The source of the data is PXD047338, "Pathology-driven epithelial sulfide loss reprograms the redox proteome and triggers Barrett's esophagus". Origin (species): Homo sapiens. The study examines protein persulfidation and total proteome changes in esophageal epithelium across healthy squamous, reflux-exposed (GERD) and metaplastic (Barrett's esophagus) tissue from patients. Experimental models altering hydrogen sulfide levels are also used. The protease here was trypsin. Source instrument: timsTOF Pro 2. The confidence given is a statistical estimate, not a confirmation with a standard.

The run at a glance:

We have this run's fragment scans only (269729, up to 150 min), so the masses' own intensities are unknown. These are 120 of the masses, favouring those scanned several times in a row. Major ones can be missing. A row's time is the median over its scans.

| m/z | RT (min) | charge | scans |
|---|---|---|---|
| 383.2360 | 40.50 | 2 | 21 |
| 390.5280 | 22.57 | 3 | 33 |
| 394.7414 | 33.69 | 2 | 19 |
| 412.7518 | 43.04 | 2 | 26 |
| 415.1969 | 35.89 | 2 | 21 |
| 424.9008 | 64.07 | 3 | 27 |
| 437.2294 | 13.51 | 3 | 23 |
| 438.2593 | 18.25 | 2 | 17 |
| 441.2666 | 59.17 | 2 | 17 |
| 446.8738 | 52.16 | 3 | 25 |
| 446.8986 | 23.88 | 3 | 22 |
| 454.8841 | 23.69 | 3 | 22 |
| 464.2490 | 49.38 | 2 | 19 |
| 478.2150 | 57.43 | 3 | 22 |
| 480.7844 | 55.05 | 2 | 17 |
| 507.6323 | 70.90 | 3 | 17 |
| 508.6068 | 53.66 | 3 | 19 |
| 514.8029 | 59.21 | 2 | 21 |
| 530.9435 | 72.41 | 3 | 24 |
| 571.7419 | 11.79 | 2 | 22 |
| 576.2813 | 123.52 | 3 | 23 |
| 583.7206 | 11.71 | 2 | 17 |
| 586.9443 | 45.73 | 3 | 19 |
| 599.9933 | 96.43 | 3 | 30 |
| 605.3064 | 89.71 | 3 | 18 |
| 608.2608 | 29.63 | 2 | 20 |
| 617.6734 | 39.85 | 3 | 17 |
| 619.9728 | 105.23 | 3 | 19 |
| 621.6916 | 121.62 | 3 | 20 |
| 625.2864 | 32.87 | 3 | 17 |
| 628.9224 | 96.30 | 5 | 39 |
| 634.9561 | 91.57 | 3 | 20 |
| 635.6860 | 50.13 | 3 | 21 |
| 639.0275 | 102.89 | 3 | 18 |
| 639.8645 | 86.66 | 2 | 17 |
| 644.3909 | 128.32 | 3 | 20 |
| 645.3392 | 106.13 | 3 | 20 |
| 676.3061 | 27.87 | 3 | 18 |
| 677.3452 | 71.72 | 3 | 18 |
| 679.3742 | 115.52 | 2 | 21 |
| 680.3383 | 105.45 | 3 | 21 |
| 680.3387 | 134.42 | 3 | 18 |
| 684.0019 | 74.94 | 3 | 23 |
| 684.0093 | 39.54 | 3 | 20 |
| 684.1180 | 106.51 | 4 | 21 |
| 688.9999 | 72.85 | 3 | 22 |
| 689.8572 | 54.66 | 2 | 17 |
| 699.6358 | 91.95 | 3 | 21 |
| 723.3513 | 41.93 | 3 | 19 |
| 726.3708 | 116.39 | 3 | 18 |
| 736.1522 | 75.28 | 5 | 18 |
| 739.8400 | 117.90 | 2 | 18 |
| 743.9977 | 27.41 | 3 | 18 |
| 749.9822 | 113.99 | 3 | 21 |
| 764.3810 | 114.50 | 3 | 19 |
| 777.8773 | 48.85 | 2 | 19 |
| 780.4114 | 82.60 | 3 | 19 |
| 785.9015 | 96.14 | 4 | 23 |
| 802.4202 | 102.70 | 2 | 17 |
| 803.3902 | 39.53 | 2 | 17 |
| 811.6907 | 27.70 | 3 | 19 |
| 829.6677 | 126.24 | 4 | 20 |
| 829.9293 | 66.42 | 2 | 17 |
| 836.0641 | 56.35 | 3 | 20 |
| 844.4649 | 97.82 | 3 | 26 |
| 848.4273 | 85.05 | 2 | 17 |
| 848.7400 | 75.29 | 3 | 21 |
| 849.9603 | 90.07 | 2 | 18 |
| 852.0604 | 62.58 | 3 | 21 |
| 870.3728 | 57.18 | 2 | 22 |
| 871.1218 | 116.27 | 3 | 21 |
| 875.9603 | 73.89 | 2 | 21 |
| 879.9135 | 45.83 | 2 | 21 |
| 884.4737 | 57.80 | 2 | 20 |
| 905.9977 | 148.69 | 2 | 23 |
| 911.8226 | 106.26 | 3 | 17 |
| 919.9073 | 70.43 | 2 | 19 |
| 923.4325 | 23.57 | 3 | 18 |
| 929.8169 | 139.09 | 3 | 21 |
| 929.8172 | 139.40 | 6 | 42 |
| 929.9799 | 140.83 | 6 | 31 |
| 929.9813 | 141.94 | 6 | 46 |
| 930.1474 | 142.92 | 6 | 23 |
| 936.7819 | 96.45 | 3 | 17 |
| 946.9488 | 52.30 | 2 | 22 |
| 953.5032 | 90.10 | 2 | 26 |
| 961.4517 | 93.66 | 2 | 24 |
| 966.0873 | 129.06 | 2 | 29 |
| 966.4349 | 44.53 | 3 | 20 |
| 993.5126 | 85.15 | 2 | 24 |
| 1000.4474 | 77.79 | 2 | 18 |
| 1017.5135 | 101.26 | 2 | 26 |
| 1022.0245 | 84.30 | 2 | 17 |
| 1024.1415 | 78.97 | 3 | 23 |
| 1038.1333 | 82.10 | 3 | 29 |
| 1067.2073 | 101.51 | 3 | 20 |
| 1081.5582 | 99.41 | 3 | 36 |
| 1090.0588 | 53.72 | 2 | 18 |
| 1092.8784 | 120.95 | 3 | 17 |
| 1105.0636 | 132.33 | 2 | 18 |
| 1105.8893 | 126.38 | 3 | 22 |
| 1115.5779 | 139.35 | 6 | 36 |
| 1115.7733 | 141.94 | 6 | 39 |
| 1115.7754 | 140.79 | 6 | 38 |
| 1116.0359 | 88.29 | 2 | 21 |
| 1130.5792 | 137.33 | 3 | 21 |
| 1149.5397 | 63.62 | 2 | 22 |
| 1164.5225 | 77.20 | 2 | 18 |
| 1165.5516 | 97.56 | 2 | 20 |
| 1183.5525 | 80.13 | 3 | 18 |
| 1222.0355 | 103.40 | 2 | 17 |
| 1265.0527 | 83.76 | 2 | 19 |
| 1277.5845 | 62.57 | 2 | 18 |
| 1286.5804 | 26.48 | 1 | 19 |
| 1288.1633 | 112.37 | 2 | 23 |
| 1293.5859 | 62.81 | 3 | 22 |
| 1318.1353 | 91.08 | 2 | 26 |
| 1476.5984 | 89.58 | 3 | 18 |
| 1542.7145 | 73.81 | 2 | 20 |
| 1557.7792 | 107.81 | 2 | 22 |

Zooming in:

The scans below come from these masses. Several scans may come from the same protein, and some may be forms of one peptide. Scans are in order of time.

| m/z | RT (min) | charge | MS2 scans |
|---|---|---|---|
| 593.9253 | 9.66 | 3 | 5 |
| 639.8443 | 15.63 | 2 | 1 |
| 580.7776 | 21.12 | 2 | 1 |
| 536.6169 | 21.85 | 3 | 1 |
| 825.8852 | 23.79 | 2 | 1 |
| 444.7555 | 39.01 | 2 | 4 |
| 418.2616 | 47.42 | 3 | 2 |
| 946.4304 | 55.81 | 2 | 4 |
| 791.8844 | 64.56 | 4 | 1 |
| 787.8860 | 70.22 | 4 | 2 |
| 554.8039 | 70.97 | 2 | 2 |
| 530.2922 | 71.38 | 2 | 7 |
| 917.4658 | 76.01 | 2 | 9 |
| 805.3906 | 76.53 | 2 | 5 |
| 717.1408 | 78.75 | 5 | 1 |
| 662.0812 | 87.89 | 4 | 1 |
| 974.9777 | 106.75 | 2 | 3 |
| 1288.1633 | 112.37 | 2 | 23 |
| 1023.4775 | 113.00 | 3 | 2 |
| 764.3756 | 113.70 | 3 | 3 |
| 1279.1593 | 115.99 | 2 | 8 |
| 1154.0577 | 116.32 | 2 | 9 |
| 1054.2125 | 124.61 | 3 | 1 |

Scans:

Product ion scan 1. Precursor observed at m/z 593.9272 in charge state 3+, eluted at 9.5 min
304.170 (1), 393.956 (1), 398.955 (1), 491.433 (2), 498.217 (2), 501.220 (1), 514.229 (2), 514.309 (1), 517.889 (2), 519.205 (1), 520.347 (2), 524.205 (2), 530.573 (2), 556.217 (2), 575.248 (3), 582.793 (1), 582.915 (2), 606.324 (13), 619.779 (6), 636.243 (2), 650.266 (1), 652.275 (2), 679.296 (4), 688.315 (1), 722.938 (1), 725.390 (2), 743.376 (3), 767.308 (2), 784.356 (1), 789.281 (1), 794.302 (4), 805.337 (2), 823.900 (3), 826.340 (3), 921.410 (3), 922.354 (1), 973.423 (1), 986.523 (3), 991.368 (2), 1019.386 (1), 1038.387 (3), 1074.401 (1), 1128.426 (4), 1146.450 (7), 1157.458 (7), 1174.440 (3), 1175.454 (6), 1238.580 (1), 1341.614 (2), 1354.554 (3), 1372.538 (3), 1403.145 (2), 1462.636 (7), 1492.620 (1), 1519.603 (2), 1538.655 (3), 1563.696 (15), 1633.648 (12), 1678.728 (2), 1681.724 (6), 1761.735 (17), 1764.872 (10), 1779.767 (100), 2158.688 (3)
Call: TDTSHHDQDHPTFNK
Match confidence: near certain
Source protein: Alpha-1-antitrypsin (SERPINA1, P01009)
Peak annotations: 519.205 (b9++), 524.205 (b5-H2O), 606.324 (y5), 619.779 (y10++), 636.243 (b11++), 679.296 (y11-H2O++), 688.315 (y11++), 743.376 (y6), 794.302 (b7), 922.354 (b8), 1019.386 (b9-H2O), 1146.450 (a10), 1174.440 (b10), 1354.554 (b12-H2O), 1372.538 (b12), 1462.636 (y12), 1519.603 (b13), 1563.696 (y13), 1633.648 (b14), 1678.728 (y14), 1779.767 (prec)

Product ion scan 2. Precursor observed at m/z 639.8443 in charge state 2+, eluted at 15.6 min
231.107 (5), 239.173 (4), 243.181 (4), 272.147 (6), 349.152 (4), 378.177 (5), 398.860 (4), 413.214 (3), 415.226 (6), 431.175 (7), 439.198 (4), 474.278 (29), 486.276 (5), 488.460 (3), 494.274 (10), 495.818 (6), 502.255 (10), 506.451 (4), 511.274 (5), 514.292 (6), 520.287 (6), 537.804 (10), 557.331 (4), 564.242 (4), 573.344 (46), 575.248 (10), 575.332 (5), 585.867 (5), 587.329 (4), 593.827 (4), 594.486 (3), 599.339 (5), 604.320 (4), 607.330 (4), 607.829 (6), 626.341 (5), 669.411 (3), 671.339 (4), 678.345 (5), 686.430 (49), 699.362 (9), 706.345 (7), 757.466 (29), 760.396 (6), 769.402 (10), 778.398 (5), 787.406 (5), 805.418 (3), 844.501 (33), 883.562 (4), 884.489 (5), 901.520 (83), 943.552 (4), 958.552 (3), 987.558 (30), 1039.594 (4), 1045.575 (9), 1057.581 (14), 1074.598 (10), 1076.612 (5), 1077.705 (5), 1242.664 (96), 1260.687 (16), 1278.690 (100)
Call: FVRAVLSEDSR
Match confidence: likely
Source protein: von Willebrand factor A domain-containing protein 2 (VWA2, Q5GFL6), if the peptide is right
Peak annotations: 474.278 (b4), 573.344 (b5), 575.248 (y5-H2O), 669.411 (b6-NH3), 686.430 (b6), 706.345 (y6), 787.406 (y7-H2O), 805.418 (y7), 884.489 (b8-H2O)

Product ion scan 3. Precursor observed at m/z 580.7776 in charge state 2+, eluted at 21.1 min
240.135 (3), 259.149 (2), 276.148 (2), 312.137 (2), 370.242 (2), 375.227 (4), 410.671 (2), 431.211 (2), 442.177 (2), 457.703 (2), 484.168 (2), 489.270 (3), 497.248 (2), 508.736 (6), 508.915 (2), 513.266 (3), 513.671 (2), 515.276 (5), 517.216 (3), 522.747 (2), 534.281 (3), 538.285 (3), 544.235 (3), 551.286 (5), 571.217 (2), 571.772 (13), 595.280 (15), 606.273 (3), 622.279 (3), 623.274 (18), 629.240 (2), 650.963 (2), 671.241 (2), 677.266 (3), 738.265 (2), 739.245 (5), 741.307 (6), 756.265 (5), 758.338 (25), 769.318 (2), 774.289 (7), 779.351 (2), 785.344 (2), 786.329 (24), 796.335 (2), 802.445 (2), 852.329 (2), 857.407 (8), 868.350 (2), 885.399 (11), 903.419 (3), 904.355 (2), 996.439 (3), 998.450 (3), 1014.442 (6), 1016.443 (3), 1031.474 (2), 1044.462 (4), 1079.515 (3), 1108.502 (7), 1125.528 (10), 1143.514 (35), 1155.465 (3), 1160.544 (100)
Call: KQINDYVEK with an aluminium ion in place of three protons (+23.958 Da) (unlocalised)
Match confidence: very likely
Source protein: Alpha-1-antitrypsin (SERPINA1, P01009)
Peak annotations: 240.135 (b2-NH3), 312.137 (b5++), 370.242 (b3), 375.227 (y3), 538.285 (y4), 571.772 (prec-H2O++), 623.274 (b5), 677.266 (y5), 758.338 (a6), 769.318 (b6-NH3), 774.289 (y6-NH3), 786.329 (b6), 857.407 (a7), 885.399 (b7), 996.439 (b8-H2O), 1014.442 (b8), 1160.544 (prec)

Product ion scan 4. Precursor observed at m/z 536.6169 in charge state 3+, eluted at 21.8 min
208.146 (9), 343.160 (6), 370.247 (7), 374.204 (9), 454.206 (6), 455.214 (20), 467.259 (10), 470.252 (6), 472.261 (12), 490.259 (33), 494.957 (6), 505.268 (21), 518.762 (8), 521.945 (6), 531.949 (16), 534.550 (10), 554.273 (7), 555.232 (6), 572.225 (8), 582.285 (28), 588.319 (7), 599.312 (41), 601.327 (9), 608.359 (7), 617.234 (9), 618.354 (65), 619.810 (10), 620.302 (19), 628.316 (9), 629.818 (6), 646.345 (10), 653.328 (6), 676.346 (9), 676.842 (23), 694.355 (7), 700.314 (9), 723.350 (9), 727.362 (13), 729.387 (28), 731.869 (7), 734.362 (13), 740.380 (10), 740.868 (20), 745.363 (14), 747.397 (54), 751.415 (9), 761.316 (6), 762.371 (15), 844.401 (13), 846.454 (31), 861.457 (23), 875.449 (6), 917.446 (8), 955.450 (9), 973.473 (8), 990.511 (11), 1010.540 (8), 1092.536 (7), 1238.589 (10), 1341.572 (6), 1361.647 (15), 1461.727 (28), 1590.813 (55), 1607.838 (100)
Call: KQINDYVEKGTQGK
Match confidence: near certain
Source protein: Alpha-1-antitrypsin (SERPINA1, P01009)
Peak annotations: 343.160 (int. IND), 370.247 (b3), 374.204 (y7++), 467.259 (b4-NH3), 490.259 (y5), 505.268 (y9++), 554.273 (y10-NH3++), 582.285 (b5-NH3), 599.312 (b5), 601.327 (y6-NH3), 618.354 (y6), 619.810 (y11++), 629.818 (b11-H2O++), 676.346 (y12++), 694.355 (b12-NH3++), 729.387 (y7-H2O), 731.869 (y13-NH3++), 740.380 (y13++), 745.363 (b6-NH3), 747.397 (y7), 762.371 (b6), 846.454 (y8), 861.457 (b7), 973.473 (b8-NH3), 1238.589 (y11), 1461.727 (b13), 1607.838 (prec)

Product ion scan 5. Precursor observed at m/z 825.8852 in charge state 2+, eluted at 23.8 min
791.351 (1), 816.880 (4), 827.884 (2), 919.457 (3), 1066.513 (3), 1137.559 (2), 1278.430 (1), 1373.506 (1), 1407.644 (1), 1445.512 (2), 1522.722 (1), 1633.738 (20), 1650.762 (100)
Call: QEQQAFKEAADTER
Match confidence: very likely
Source protein: Cytoskeleton-associated protein 4 (CKAP4, Q07065)
Peak annotations: 791.351 (y7), 816.880 (prec-H2O++), 919.457 (y8), 1066.513 (y9), 1137.559 (y10), 1522.722 (y13)

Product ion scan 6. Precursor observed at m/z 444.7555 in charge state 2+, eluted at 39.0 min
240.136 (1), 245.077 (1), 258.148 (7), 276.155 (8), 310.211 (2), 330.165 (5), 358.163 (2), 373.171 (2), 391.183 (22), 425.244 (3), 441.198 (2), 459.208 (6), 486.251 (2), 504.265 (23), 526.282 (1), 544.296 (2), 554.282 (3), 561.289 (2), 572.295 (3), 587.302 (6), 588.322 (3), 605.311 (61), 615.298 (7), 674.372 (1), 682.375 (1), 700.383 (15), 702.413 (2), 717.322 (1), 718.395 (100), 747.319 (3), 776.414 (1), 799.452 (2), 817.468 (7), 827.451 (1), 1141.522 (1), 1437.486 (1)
Call: AVLTIDEK
Match confidence: near certain
Source protein: Alpha-1-antitrypsin (SERPINA1, P01009) (or a close relative)
Peak annotations: 245.077 (int. DE), 258.148 (y2-H2O), 276.155 (y2), 330.165 (int. TID), 358.163 (int. IDE), 373.171 (y3-H2O), 391.183 (y3), 459.208 (int. TIDE), 486.251 (y4-H2O), 504.265 (y4), 587.302 (y5-H2O), 605.311 (y5), 700.383 (y6-H2O), 718.395 (y6), 799.452 (y7-H2O), 817.468 (y7)

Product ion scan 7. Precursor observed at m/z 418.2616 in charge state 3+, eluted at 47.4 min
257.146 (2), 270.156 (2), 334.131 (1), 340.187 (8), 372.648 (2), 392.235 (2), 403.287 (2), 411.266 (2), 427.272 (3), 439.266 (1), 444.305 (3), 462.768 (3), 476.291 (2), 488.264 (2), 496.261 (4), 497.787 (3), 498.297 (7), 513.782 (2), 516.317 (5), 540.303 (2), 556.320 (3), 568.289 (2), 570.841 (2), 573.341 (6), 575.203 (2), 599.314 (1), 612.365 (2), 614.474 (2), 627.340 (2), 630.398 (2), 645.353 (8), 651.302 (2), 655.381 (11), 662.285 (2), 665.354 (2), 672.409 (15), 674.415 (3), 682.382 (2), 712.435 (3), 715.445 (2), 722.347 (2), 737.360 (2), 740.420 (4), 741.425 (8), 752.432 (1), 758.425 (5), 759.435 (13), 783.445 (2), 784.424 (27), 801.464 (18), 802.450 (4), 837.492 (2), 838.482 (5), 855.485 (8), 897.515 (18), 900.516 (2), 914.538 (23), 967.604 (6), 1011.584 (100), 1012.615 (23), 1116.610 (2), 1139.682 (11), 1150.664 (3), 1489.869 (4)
Call: LKPLEVELRR
Match confidence: near certain
Source protein: Transmembrane emp24 domain-containing protein 10 (TMED10, P49755)
Peak annotations: 340.187 (int. PLE), 427.272 (y3-NH3), 444.305 (y3), 497.787 (y8-NH3++), 498.297 (int. VELR), 556.320 (y4-NH3), 573.341 (y4), 655.381 (y5-NH3), 672.409 (y5), 783.445 (y6-H2O), 784.424 (y6-NH3), 801.464 (y6), 897.515 (y7-NH3), 914.538 (y7), 1011.584 (y8), 1139.682 (y9)

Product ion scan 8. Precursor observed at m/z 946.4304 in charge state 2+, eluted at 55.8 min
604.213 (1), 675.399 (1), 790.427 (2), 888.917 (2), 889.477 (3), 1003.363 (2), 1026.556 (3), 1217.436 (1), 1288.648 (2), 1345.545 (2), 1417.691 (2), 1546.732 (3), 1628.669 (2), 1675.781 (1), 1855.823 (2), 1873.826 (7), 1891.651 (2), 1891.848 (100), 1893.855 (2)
Call: DTEEEDFHVDQVTTVK
Match confidence: near certain
Source protein: Alpha-1-antitrypsin (SERPINA1, P01009)
Peak annotations: 604.213 (b5), 675.399 (y6), 790.427 (y7), 888.917 (y15++), 1003.363 (b8), 1026.556 (y9), 1288.648 (y11), 1417.691 (y12), 1546.732 (y13), 1628.669 (b14-H2O), 1675.781 (y14), 1891.848 (prec)

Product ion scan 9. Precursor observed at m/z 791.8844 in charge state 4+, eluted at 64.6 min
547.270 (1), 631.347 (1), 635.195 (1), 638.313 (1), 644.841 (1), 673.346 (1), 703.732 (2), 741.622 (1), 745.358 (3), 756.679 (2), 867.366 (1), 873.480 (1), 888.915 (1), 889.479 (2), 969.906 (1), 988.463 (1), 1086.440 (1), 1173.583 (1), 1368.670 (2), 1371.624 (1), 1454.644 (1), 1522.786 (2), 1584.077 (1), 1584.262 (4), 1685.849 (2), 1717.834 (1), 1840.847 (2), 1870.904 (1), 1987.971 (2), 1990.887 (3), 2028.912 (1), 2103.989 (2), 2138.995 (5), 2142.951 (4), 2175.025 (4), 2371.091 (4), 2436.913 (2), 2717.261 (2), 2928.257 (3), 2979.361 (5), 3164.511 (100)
Call: GKW(+15.99)ERPFEVKDTEEEDFHVDQVTTVK
Match confidence: long shot
Source protein: Alpha-1-antitrypsin (SERPINA1, P01009), if the peptide is right
Peak annotations: 644.841 (y11++), 673.346 (b5), 888.915 (y15++), 2138.995 (b17), 2717.261 (b22), 2979.361 (y24)

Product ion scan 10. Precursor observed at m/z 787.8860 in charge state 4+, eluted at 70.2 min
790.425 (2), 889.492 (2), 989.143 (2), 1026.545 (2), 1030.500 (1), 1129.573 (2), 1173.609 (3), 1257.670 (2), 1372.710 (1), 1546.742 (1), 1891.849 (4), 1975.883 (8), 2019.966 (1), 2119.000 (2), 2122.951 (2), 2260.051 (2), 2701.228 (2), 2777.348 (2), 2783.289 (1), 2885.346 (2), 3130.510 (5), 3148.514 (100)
Relative to scan 8, the neutral mass is about 1256.67 Da heavier. The peaks in common include that scan's y7, y9 and y13. Moved by the same mass: scan 8's b8 to 2260.051 (b18 here).
Call: GKWERPFEVKDTEEEDFHVDQVTTVK
Match confidence: very likely
Source protein: Alpha-1-antitrypsin (SERPINA1, P01009)
Peak annotations: 790.425 (y7), 889.492 (y8), 1026.545 (y9), 1030.500 (b8), 1129.573 (b9), 1173.609 (y10), 1257.670 (b10), 1372.710 (b11), 1546.742 (y13), 1891.849 (y16), 1975.883 (b16), 2019.966 (y17), 2119.000 (y18), 2122.951 (b17), 2260.051 (b18), 2701.228 (b22), 2777.348 (y23), 2885.346 (b24-H2O), 3148.514 (prec)

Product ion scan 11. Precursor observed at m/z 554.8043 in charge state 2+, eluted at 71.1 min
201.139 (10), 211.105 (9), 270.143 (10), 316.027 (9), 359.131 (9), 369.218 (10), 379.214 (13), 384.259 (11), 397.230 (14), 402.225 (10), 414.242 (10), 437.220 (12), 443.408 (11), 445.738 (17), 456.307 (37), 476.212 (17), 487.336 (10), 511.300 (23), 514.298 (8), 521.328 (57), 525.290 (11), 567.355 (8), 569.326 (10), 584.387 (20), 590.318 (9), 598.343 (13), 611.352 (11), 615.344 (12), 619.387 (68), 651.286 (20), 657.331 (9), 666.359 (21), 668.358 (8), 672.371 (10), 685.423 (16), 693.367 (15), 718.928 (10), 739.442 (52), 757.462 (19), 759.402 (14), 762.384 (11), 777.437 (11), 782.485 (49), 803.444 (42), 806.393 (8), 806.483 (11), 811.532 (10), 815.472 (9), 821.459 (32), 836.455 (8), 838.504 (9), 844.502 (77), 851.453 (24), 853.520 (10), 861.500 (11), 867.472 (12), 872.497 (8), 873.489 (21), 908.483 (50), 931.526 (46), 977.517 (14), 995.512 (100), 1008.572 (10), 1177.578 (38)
Call: LSSW(+15.99)VLLM(+15.99)K
Match confidence: very likely
Source protein: Alpha-1-antitrypsin (SERPINA1, P01009)
Peak annotations: 270.143 (b3-H2O), 445.738 (y7-H2O++), 476.212 (int. SSW(+15.99)V), 619.387 (y5), 757.462 (y6-CH4SO), 815.472 (b7), 821.459 (y6), 908.483 (y7), 931.526 (y8-CH4SO), 977.517 (y8-H2O), 995.512 (y8)

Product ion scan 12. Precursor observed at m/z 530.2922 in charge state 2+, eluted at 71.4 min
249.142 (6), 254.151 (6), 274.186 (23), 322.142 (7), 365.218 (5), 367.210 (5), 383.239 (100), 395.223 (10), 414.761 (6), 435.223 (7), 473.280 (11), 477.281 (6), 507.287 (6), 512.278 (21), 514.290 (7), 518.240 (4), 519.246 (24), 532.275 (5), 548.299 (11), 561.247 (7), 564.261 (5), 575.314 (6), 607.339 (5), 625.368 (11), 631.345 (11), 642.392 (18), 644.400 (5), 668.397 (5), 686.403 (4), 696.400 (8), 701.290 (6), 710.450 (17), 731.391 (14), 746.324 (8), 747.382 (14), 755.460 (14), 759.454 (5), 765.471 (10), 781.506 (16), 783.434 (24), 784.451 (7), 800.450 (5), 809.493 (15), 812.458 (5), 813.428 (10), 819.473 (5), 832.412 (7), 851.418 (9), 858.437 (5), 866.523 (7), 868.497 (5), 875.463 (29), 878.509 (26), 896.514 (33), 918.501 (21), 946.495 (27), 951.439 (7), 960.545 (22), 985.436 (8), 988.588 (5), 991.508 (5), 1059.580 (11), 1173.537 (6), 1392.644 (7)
Call: IYTGEKLHV
Match confidence: very likely
Source protein: Zinc finger protein 765 (ZNF765, Q7L2R6)
Peak annotations: 435.223 (b4), 564.261 (b5), 625.368 (y5), 783.434 (y7), 946.495 (y8), 1059.580 (prec)

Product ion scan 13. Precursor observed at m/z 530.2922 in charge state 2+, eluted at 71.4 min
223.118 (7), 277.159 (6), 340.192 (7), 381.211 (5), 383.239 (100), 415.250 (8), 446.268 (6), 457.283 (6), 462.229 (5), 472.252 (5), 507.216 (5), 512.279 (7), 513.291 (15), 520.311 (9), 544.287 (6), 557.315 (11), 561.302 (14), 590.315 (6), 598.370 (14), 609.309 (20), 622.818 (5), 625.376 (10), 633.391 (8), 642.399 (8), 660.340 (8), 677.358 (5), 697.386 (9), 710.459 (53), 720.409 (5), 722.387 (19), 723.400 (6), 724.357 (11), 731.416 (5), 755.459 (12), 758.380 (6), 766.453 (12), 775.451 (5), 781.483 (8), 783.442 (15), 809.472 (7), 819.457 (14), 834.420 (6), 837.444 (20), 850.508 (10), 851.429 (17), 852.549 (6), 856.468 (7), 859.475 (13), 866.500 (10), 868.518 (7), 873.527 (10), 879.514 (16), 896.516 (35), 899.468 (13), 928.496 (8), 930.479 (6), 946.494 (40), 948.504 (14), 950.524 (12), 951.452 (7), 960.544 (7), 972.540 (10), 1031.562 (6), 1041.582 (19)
The same precursor as scan 12 and at about the same time. Shared peaks include that scan's y5, y7 and y8.
Call: IYTGEKLHV
Match confidence: toss-up
Alternatives: LSQDWLAVK - long shot
Different peptides fit this precursor.
Source protein: Zinc finger protein 765 (ZNF765, Q7L2R6), if the peptide is right
Peak annotations, taking the likeliest candidate: 277.159 (b2), 625.376 (y5), 783.442 (y7), 928.496 (y8-H2O), 946.494 (y8)

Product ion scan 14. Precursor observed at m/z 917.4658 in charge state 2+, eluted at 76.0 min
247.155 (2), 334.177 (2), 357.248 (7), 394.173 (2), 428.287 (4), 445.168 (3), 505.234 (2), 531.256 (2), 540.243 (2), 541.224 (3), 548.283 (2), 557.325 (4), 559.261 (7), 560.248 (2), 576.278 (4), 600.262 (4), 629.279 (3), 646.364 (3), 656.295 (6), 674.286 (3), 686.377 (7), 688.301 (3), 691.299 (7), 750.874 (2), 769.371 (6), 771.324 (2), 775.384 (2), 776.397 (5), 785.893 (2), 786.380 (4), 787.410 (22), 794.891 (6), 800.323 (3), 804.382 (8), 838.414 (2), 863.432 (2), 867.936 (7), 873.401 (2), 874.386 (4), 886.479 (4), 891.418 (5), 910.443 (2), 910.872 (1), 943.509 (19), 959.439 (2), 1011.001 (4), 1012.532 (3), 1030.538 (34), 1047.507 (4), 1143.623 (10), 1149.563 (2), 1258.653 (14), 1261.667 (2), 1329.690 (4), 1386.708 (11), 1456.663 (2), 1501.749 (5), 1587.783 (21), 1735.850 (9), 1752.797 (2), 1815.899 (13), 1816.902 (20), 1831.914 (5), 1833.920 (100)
Call: VFSNGADLSGVTEEAPLK
Match confidence: near certain
Source protein: Alpha-1-antitrypsin (SERPINA1, P01009)
Peak annotations: 334.177 (b3), 357.248 (y3), 428.287 (y4), 505.234 (b5), 548.283 (a6), 557.325 (y5), 559.261 (b6-NH3), 576.278 (b6), 674.286 (b7-NH3), 686.377 (y6), 691.299 (b7), 750.874 (y15++), 776.397 (a8), 785.893 (y16-NH3++), 786.380 (b8-H2O), 787.410 (y7), 804.382 (b8), 867.936 (y17++), 873.401 (b9-H2O), 874.386 (b9-NH3), 886.479 (y8), 891.418 (b9), 943.509 (y9), 1012.532 (y10-H2O), 1030.538 (y10), 1047.507 (b11), 1143.623 (y11), 1258.653 (y12), 1329.690 (y13), 1386.708 (y14), 1587.783 (y16), 1833.920 (prec)

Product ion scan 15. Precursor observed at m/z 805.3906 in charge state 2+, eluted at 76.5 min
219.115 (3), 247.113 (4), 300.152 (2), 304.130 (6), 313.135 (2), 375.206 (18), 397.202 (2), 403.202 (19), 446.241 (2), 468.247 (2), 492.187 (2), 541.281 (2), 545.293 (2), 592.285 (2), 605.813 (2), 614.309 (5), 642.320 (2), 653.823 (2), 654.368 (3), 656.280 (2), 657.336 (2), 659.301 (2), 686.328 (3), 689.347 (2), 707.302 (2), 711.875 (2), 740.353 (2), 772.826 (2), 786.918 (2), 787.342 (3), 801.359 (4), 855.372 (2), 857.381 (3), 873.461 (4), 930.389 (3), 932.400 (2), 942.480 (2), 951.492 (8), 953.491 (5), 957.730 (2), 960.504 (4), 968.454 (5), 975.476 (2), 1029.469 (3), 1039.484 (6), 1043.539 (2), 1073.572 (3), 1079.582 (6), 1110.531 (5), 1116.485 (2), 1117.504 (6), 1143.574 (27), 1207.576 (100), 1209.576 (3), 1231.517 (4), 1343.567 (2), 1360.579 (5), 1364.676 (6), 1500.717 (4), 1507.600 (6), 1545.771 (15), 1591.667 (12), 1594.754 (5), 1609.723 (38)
Call: M(+15.99)VGVPAALDMM(+31.99)LTGR
Match confidence: toss-up
Alternatives: M(+15.99)VGVPAALDM(+31.99)MLTGR - toss-up
Same sequence; the site is what is uncertain.
Source protein: Trifunctional enzyme subunit alpha, mitochondrial (HADHA, P40939)
Peak annotations, taking the likeliest candidate: 219.115 (a2), 247.113 (b2), 304.130 (b3), 375.206 (a4), 403.202 (b4), 468.247 (int. PAALD), 592.285 (y5-NH3), 642.320 (b7), 653.823 (y12++), 740.353 (y6), 855.372 (y7), 968.454 (y8), 1039.484 (y9), 1110.531 (y10), 1207.576 (y11)

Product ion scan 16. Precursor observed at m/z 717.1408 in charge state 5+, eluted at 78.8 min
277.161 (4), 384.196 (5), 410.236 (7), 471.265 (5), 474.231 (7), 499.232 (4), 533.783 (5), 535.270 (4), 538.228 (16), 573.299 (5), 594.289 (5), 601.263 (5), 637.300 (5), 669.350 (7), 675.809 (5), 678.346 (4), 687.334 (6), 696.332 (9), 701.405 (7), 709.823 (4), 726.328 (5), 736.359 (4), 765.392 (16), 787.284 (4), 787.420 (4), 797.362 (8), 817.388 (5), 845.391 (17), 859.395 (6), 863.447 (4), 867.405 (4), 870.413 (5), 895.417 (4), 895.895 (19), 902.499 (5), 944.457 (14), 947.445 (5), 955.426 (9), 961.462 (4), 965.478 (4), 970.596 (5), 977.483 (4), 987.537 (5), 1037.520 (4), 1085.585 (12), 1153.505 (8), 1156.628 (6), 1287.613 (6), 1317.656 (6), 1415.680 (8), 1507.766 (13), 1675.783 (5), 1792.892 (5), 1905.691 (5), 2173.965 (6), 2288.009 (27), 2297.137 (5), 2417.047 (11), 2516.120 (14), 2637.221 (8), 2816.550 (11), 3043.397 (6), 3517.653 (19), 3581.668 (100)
Call: WERPFEVKDTEEEDFHVDQVTTVKVPM(+15.99)M(+15.99)K
Match confidence: very likely
Source protein: Alpha-1-antitrypsin (SERPINA1, P01009)
Peak annotations: 474.231 (y4-CH4SO), 533.783 (y9++), 538.228 (y4), 573.299 (y5-CH4SO), 594.289 (b9++), 637.300 (y5), 696.332 (y12-NH3++), 765.392 (y6), 817.388 (a6), 845.391 (b6), 895.895 (b14++), 944.457 (b7), 1507.766 (y13), 2173.965 (b17), 2417.047 (b19), 2516.120 (b20), 3581.668 (prec)

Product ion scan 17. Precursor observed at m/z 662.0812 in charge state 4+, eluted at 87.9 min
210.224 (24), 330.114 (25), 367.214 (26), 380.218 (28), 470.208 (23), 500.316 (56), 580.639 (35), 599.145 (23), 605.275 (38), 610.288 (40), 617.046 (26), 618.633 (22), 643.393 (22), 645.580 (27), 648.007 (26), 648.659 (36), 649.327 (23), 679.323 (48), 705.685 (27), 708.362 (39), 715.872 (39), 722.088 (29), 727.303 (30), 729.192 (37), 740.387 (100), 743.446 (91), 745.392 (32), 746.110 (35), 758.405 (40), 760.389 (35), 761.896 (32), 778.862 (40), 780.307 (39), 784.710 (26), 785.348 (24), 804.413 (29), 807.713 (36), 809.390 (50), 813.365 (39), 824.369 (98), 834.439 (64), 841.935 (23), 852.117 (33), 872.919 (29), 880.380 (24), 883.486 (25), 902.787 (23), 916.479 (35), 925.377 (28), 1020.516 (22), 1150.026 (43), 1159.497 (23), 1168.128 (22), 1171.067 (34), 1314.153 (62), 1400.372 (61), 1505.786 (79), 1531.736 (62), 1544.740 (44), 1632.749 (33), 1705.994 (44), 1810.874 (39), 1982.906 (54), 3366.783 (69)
Call: unassigned

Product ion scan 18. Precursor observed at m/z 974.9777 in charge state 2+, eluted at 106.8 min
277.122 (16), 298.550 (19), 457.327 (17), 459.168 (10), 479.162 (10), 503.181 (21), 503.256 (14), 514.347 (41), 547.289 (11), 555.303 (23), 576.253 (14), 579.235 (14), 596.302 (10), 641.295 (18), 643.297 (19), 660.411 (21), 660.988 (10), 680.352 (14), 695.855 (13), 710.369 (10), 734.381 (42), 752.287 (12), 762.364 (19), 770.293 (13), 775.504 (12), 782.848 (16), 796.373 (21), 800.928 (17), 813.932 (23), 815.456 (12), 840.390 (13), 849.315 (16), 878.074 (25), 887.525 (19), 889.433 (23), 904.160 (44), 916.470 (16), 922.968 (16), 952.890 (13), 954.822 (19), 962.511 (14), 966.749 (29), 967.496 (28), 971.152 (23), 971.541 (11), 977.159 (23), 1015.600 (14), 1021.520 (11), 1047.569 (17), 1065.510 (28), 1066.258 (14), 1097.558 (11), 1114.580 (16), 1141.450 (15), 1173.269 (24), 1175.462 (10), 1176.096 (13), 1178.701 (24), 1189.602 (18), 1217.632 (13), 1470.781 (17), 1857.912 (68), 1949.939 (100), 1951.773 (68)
Call: unidentified

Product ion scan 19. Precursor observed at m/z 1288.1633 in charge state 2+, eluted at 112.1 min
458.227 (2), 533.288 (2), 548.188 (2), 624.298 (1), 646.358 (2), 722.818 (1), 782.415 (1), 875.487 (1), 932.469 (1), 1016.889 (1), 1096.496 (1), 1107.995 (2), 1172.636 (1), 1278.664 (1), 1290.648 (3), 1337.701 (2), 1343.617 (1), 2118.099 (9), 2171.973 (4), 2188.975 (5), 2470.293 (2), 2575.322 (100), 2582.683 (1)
Call: TLN(+0.98)QPDSQLQLTTGNGLFLSEGLK
Match confidence: toss-up
Alternatives: TLNQ(+0.98)PDSQLQLTTGNGLFLSEGLK - long shot; TLNQPDSQLQLTTGN(+0.98)GLFLSEGLK - long shot
Same sequence; the site is what is uncertain.
Source protein: Alpha-1-antitrypsin (SERPINA1, P01009), if the peptide is right
Peak annotations, taking the likeliest candidate: 458.227 (b4), 533.288 (y5), 2118.099 (y20), 2575.322 (prec)

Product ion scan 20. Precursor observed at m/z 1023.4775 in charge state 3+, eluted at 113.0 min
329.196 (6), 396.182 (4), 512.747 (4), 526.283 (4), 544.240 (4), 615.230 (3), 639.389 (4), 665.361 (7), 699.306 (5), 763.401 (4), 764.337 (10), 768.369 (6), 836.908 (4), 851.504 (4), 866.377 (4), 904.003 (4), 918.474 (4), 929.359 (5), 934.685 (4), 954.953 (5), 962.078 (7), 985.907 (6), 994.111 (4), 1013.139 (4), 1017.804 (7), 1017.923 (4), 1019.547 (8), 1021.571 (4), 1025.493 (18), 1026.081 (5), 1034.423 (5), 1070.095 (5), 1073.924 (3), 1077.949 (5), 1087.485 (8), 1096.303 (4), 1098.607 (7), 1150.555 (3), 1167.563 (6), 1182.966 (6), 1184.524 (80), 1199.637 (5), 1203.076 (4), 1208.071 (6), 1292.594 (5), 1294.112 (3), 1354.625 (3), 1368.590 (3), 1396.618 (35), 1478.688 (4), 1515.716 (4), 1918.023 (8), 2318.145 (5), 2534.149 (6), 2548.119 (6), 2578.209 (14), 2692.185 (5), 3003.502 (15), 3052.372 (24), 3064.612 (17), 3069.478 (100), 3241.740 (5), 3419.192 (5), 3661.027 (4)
Call: NLQGLLQM(+15.99)AITAGSEEPDPPPEPM(+15.99)SEER
Match confidence: very likely
Source protein: Hsp70-binding protein 1 (HSPBP1, Q9NZL4)
Peak annotations: 396.182 (b4-NH3), 544.240 (y9++), 639.389 (b6), 764.337 (y6), 985.907 (y18++), 1017.804 (prec-NH3+++), 1087.485 (y9), 1098.607 (b10), 1184.524 (y10), 1199.637 (b11), 1396.618 (y12)

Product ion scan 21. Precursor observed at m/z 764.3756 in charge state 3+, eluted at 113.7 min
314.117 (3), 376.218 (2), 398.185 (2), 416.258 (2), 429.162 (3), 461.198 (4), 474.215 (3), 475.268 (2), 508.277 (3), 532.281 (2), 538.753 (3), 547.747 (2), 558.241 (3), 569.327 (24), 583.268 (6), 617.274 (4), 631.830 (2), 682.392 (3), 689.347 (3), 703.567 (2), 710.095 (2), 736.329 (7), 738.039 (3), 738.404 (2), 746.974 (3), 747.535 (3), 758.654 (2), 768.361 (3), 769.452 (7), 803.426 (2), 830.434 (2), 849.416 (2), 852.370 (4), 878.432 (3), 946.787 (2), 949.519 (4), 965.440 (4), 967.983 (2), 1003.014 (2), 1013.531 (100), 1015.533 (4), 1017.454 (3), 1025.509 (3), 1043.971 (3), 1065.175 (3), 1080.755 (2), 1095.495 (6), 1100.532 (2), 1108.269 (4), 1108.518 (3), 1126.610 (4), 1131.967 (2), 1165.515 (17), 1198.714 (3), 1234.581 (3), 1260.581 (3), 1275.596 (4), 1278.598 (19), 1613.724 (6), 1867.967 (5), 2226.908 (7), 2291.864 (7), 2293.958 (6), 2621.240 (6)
Call: GTEAAGAM(+15.99)FLEAIPM(+15.99)SIPPEVK
Match confidence: very likely
Source protein: Alpha-1-antitrypsin (SERPINA1, P01009)
Peak annotations: 376.218 (y7-H2O++), 558.241 (b7), 569.327 (y5), 769.452 (y7), 965.440 (b10), 1013.531 (y9), 1126.610 (y10), 1165.515 (b12), 1260.581 (b13-H2O), 1278.598 (b13)

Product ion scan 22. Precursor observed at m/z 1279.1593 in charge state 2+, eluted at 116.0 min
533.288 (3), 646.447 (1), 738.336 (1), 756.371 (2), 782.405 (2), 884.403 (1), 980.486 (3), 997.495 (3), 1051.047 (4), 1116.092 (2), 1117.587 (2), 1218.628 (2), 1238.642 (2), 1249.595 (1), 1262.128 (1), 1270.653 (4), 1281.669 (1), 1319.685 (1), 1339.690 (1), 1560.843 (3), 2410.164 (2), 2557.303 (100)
Call: TLNQPDSQLQLTTGN(-17.03)GLFLSEGLK
Match confidence: long shot
Source protein: Alpha-1-antitrypsin (SERPINA1, P01009), if the peptide is right
Peak annotations: 533.288 (y5), 738.336 (b7-H2O), 884.403 (b8), 980.486 (b9-NH3), 997.495 (b9), 1051.047 (y20++), 1117.587 (y11), 1218.628 (y12), 1238.642 (b11), 1270.653 (prec-NH3++), 1319.685 (y13), 1339.690 (b12), 1560.843 (y15), 2557.303 (prec)

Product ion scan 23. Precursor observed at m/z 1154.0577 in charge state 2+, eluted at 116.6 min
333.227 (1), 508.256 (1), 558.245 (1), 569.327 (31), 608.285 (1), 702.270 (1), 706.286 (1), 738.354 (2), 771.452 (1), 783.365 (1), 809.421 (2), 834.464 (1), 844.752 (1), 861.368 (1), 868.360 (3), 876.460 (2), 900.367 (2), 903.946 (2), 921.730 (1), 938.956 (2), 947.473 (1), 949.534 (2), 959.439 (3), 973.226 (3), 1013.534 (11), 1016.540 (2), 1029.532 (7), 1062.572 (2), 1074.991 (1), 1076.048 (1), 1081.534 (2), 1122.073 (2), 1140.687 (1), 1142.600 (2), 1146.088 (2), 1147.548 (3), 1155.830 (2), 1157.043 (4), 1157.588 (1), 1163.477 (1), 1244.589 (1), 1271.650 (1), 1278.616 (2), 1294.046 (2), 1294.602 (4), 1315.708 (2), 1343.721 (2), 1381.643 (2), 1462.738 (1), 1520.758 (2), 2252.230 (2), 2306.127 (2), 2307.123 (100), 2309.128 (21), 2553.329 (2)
Call: GTEAAGAM(+15.99)FLEAIPM(+31.99)SIPPEVK
Match confidence: toss-up
Source protein: Alpha-1-antitrypsin (SERPINA1, P01009), if the peptide is right
Peak annotations: 558.245 (b7), 569.327 (y5), 1029.532 (y9), 1142.600 (y10), 1278.616 (b13), 2307.123 (prec)

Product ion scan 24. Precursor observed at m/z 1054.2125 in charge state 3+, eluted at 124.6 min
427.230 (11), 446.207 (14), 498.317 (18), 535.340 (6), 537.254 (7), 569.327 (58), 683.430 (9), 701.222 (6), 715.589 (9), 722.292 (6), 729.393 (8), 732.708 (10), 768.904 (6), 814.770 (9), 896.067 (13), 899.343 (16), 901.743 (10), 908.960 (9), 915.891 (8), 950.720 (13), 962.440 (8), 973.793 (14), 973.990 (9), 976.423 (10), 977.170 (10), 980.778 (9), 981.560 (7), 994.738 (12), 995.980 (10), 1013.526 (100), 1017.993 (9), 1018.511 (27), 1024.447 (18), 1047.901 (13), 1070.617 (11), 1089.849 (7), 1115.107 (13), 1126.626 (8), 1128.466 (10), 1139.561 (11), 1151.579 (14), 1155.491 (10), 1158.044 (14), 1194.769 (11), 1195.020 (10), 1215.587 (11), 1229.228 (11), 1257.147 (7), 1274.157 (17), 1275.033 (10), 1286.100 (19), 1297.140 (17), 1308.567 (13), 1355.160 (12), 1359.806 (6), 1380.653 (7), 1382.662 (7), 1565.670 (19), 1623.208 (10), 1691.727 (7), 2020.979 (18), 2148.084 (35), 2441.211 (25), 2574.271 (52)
Call: AVLTIDEKGTEAAGAM(+15.99)FLEAIPM(+15.99)SIPPEVK
Match confidence: long shot
Source protein: Alpha-1-antitrypsin (SERPINA1, P01009), if the peptide is right
Peak annotations: 427.230 (b8-NH3++), 569.327 (y5), 908.960 (b18-H2O++), 973.990 (b19-NH3++), 1013.526 (y9), 1017.993 (b20++), 1126.626 (y10), 2148.084 (b21), 2574.271 (b25-H2O)

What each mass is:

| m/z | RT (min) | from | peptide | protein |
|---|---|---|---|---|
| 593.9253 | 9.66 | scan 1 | TDTSHHDQDHPTFNK | SERPINA1 |
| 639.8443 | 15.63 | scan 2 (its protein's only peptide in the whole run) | FVRAVLSEDSR (uncertain) | VWA2, if the peptide is right (rests on one peptide) |
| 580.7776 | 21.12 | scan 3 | KQINDYVEK + an aluminium ion in place of three protons (+23.958 Da) (site open) | SERPINA1 |
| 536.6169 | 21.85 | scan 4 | KQINDYVEKGTQGK | SERPINA1 |
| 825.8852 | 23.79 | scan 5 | QEQQAFKEAADTER | CKAP4 |
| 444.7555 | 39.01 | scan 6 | AVLTIDEK | SERPINA1 (or a close relative) |
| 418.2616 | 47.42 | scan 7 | LKPLEVELRR | TMED10 |
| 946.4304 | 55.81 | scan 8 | DTEEEDFHVDQVTTVK | SERPINA1 |
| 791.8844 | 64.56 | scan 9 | GKW(+15.99)ERPFEVKDTEEEDFHVDQVTTVK (only a guess) | SERPINA1, if the peptide is right |
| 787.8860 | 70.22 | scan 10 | GKWERPFEVKDTEEEDFHVDQVTTVK | SERPINA1 |
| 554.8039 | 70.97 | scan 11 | LSSW(+15.99)VLLM(+15.99)K | SERPINA1 |
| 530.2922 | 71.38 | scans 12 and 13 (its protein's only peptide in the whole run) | IYTGEKLHV | ZNF765 (rests on one peptide) |
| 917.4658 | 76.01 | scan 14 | VFSNGADLSGVTEEAPLK | SERPINA1 |
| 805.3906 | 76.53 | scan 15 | M(+15.99)VGVPAALDMM(+31.99)LTGR (site uncertain) | HADHA |
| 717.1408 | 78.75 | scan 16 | WERPFEVKDTEEEDFHVDQVTTVKVPM(+15.99)M(+15.99)K | SERPINA1 |
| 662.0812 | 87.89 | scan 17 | unknown | - |
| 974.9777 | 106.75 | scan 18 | unknown | - |
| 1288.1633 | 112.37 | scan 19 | TLN(+0.98)QPDSQLQLTTGNGLFLSEGLK (only a guess) | SERPINA1, if the peptide is right |
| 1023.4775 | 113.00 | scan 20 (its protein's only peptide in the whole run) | NLQGLLQM(+15.99)AITAGSEEPDPPPEPM(+15.99)SEER | HSPBP1 (rests on one peptide) |
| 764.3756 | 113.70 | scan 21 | GTEAAGAM(+15.99)FLEAIPM(+15.99)SIPPEVK | SERPINA1 |
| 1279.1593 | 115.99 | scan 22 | TLNQPDSQLQLTTGN(-17.03)GLFLSEGLK (only a guess) | SERPINA1, if the peptide is right |
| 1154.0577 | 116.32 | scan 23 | GTEAAGAM(+15.99)FLEAIPM(+31.99)SIPPEVK (only a guess) | SERPINA1, if the peptide is right |
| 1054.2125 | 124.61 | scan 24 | AVLTIDEKGTEAAGAM(+15.99)FLEAIPM(+15.99)SIPPEVK (only a guess) | SERPINA1, if the peptide is right |

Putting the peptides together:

- Scans 1, 3, 4, 6, 8, 10, 11, 14, 16 and 21: 10 peptides of Alpha-1-antitrypsin (SERPINA1, P01009). These scans cover residues 35-49, 179-192, 216-246, 259-267, 335-352 and 360-389 of its 418 residues. 1 of the peptides could also come from a close relative. Scans 9, 19, 22, 23 and 24 may belong here too.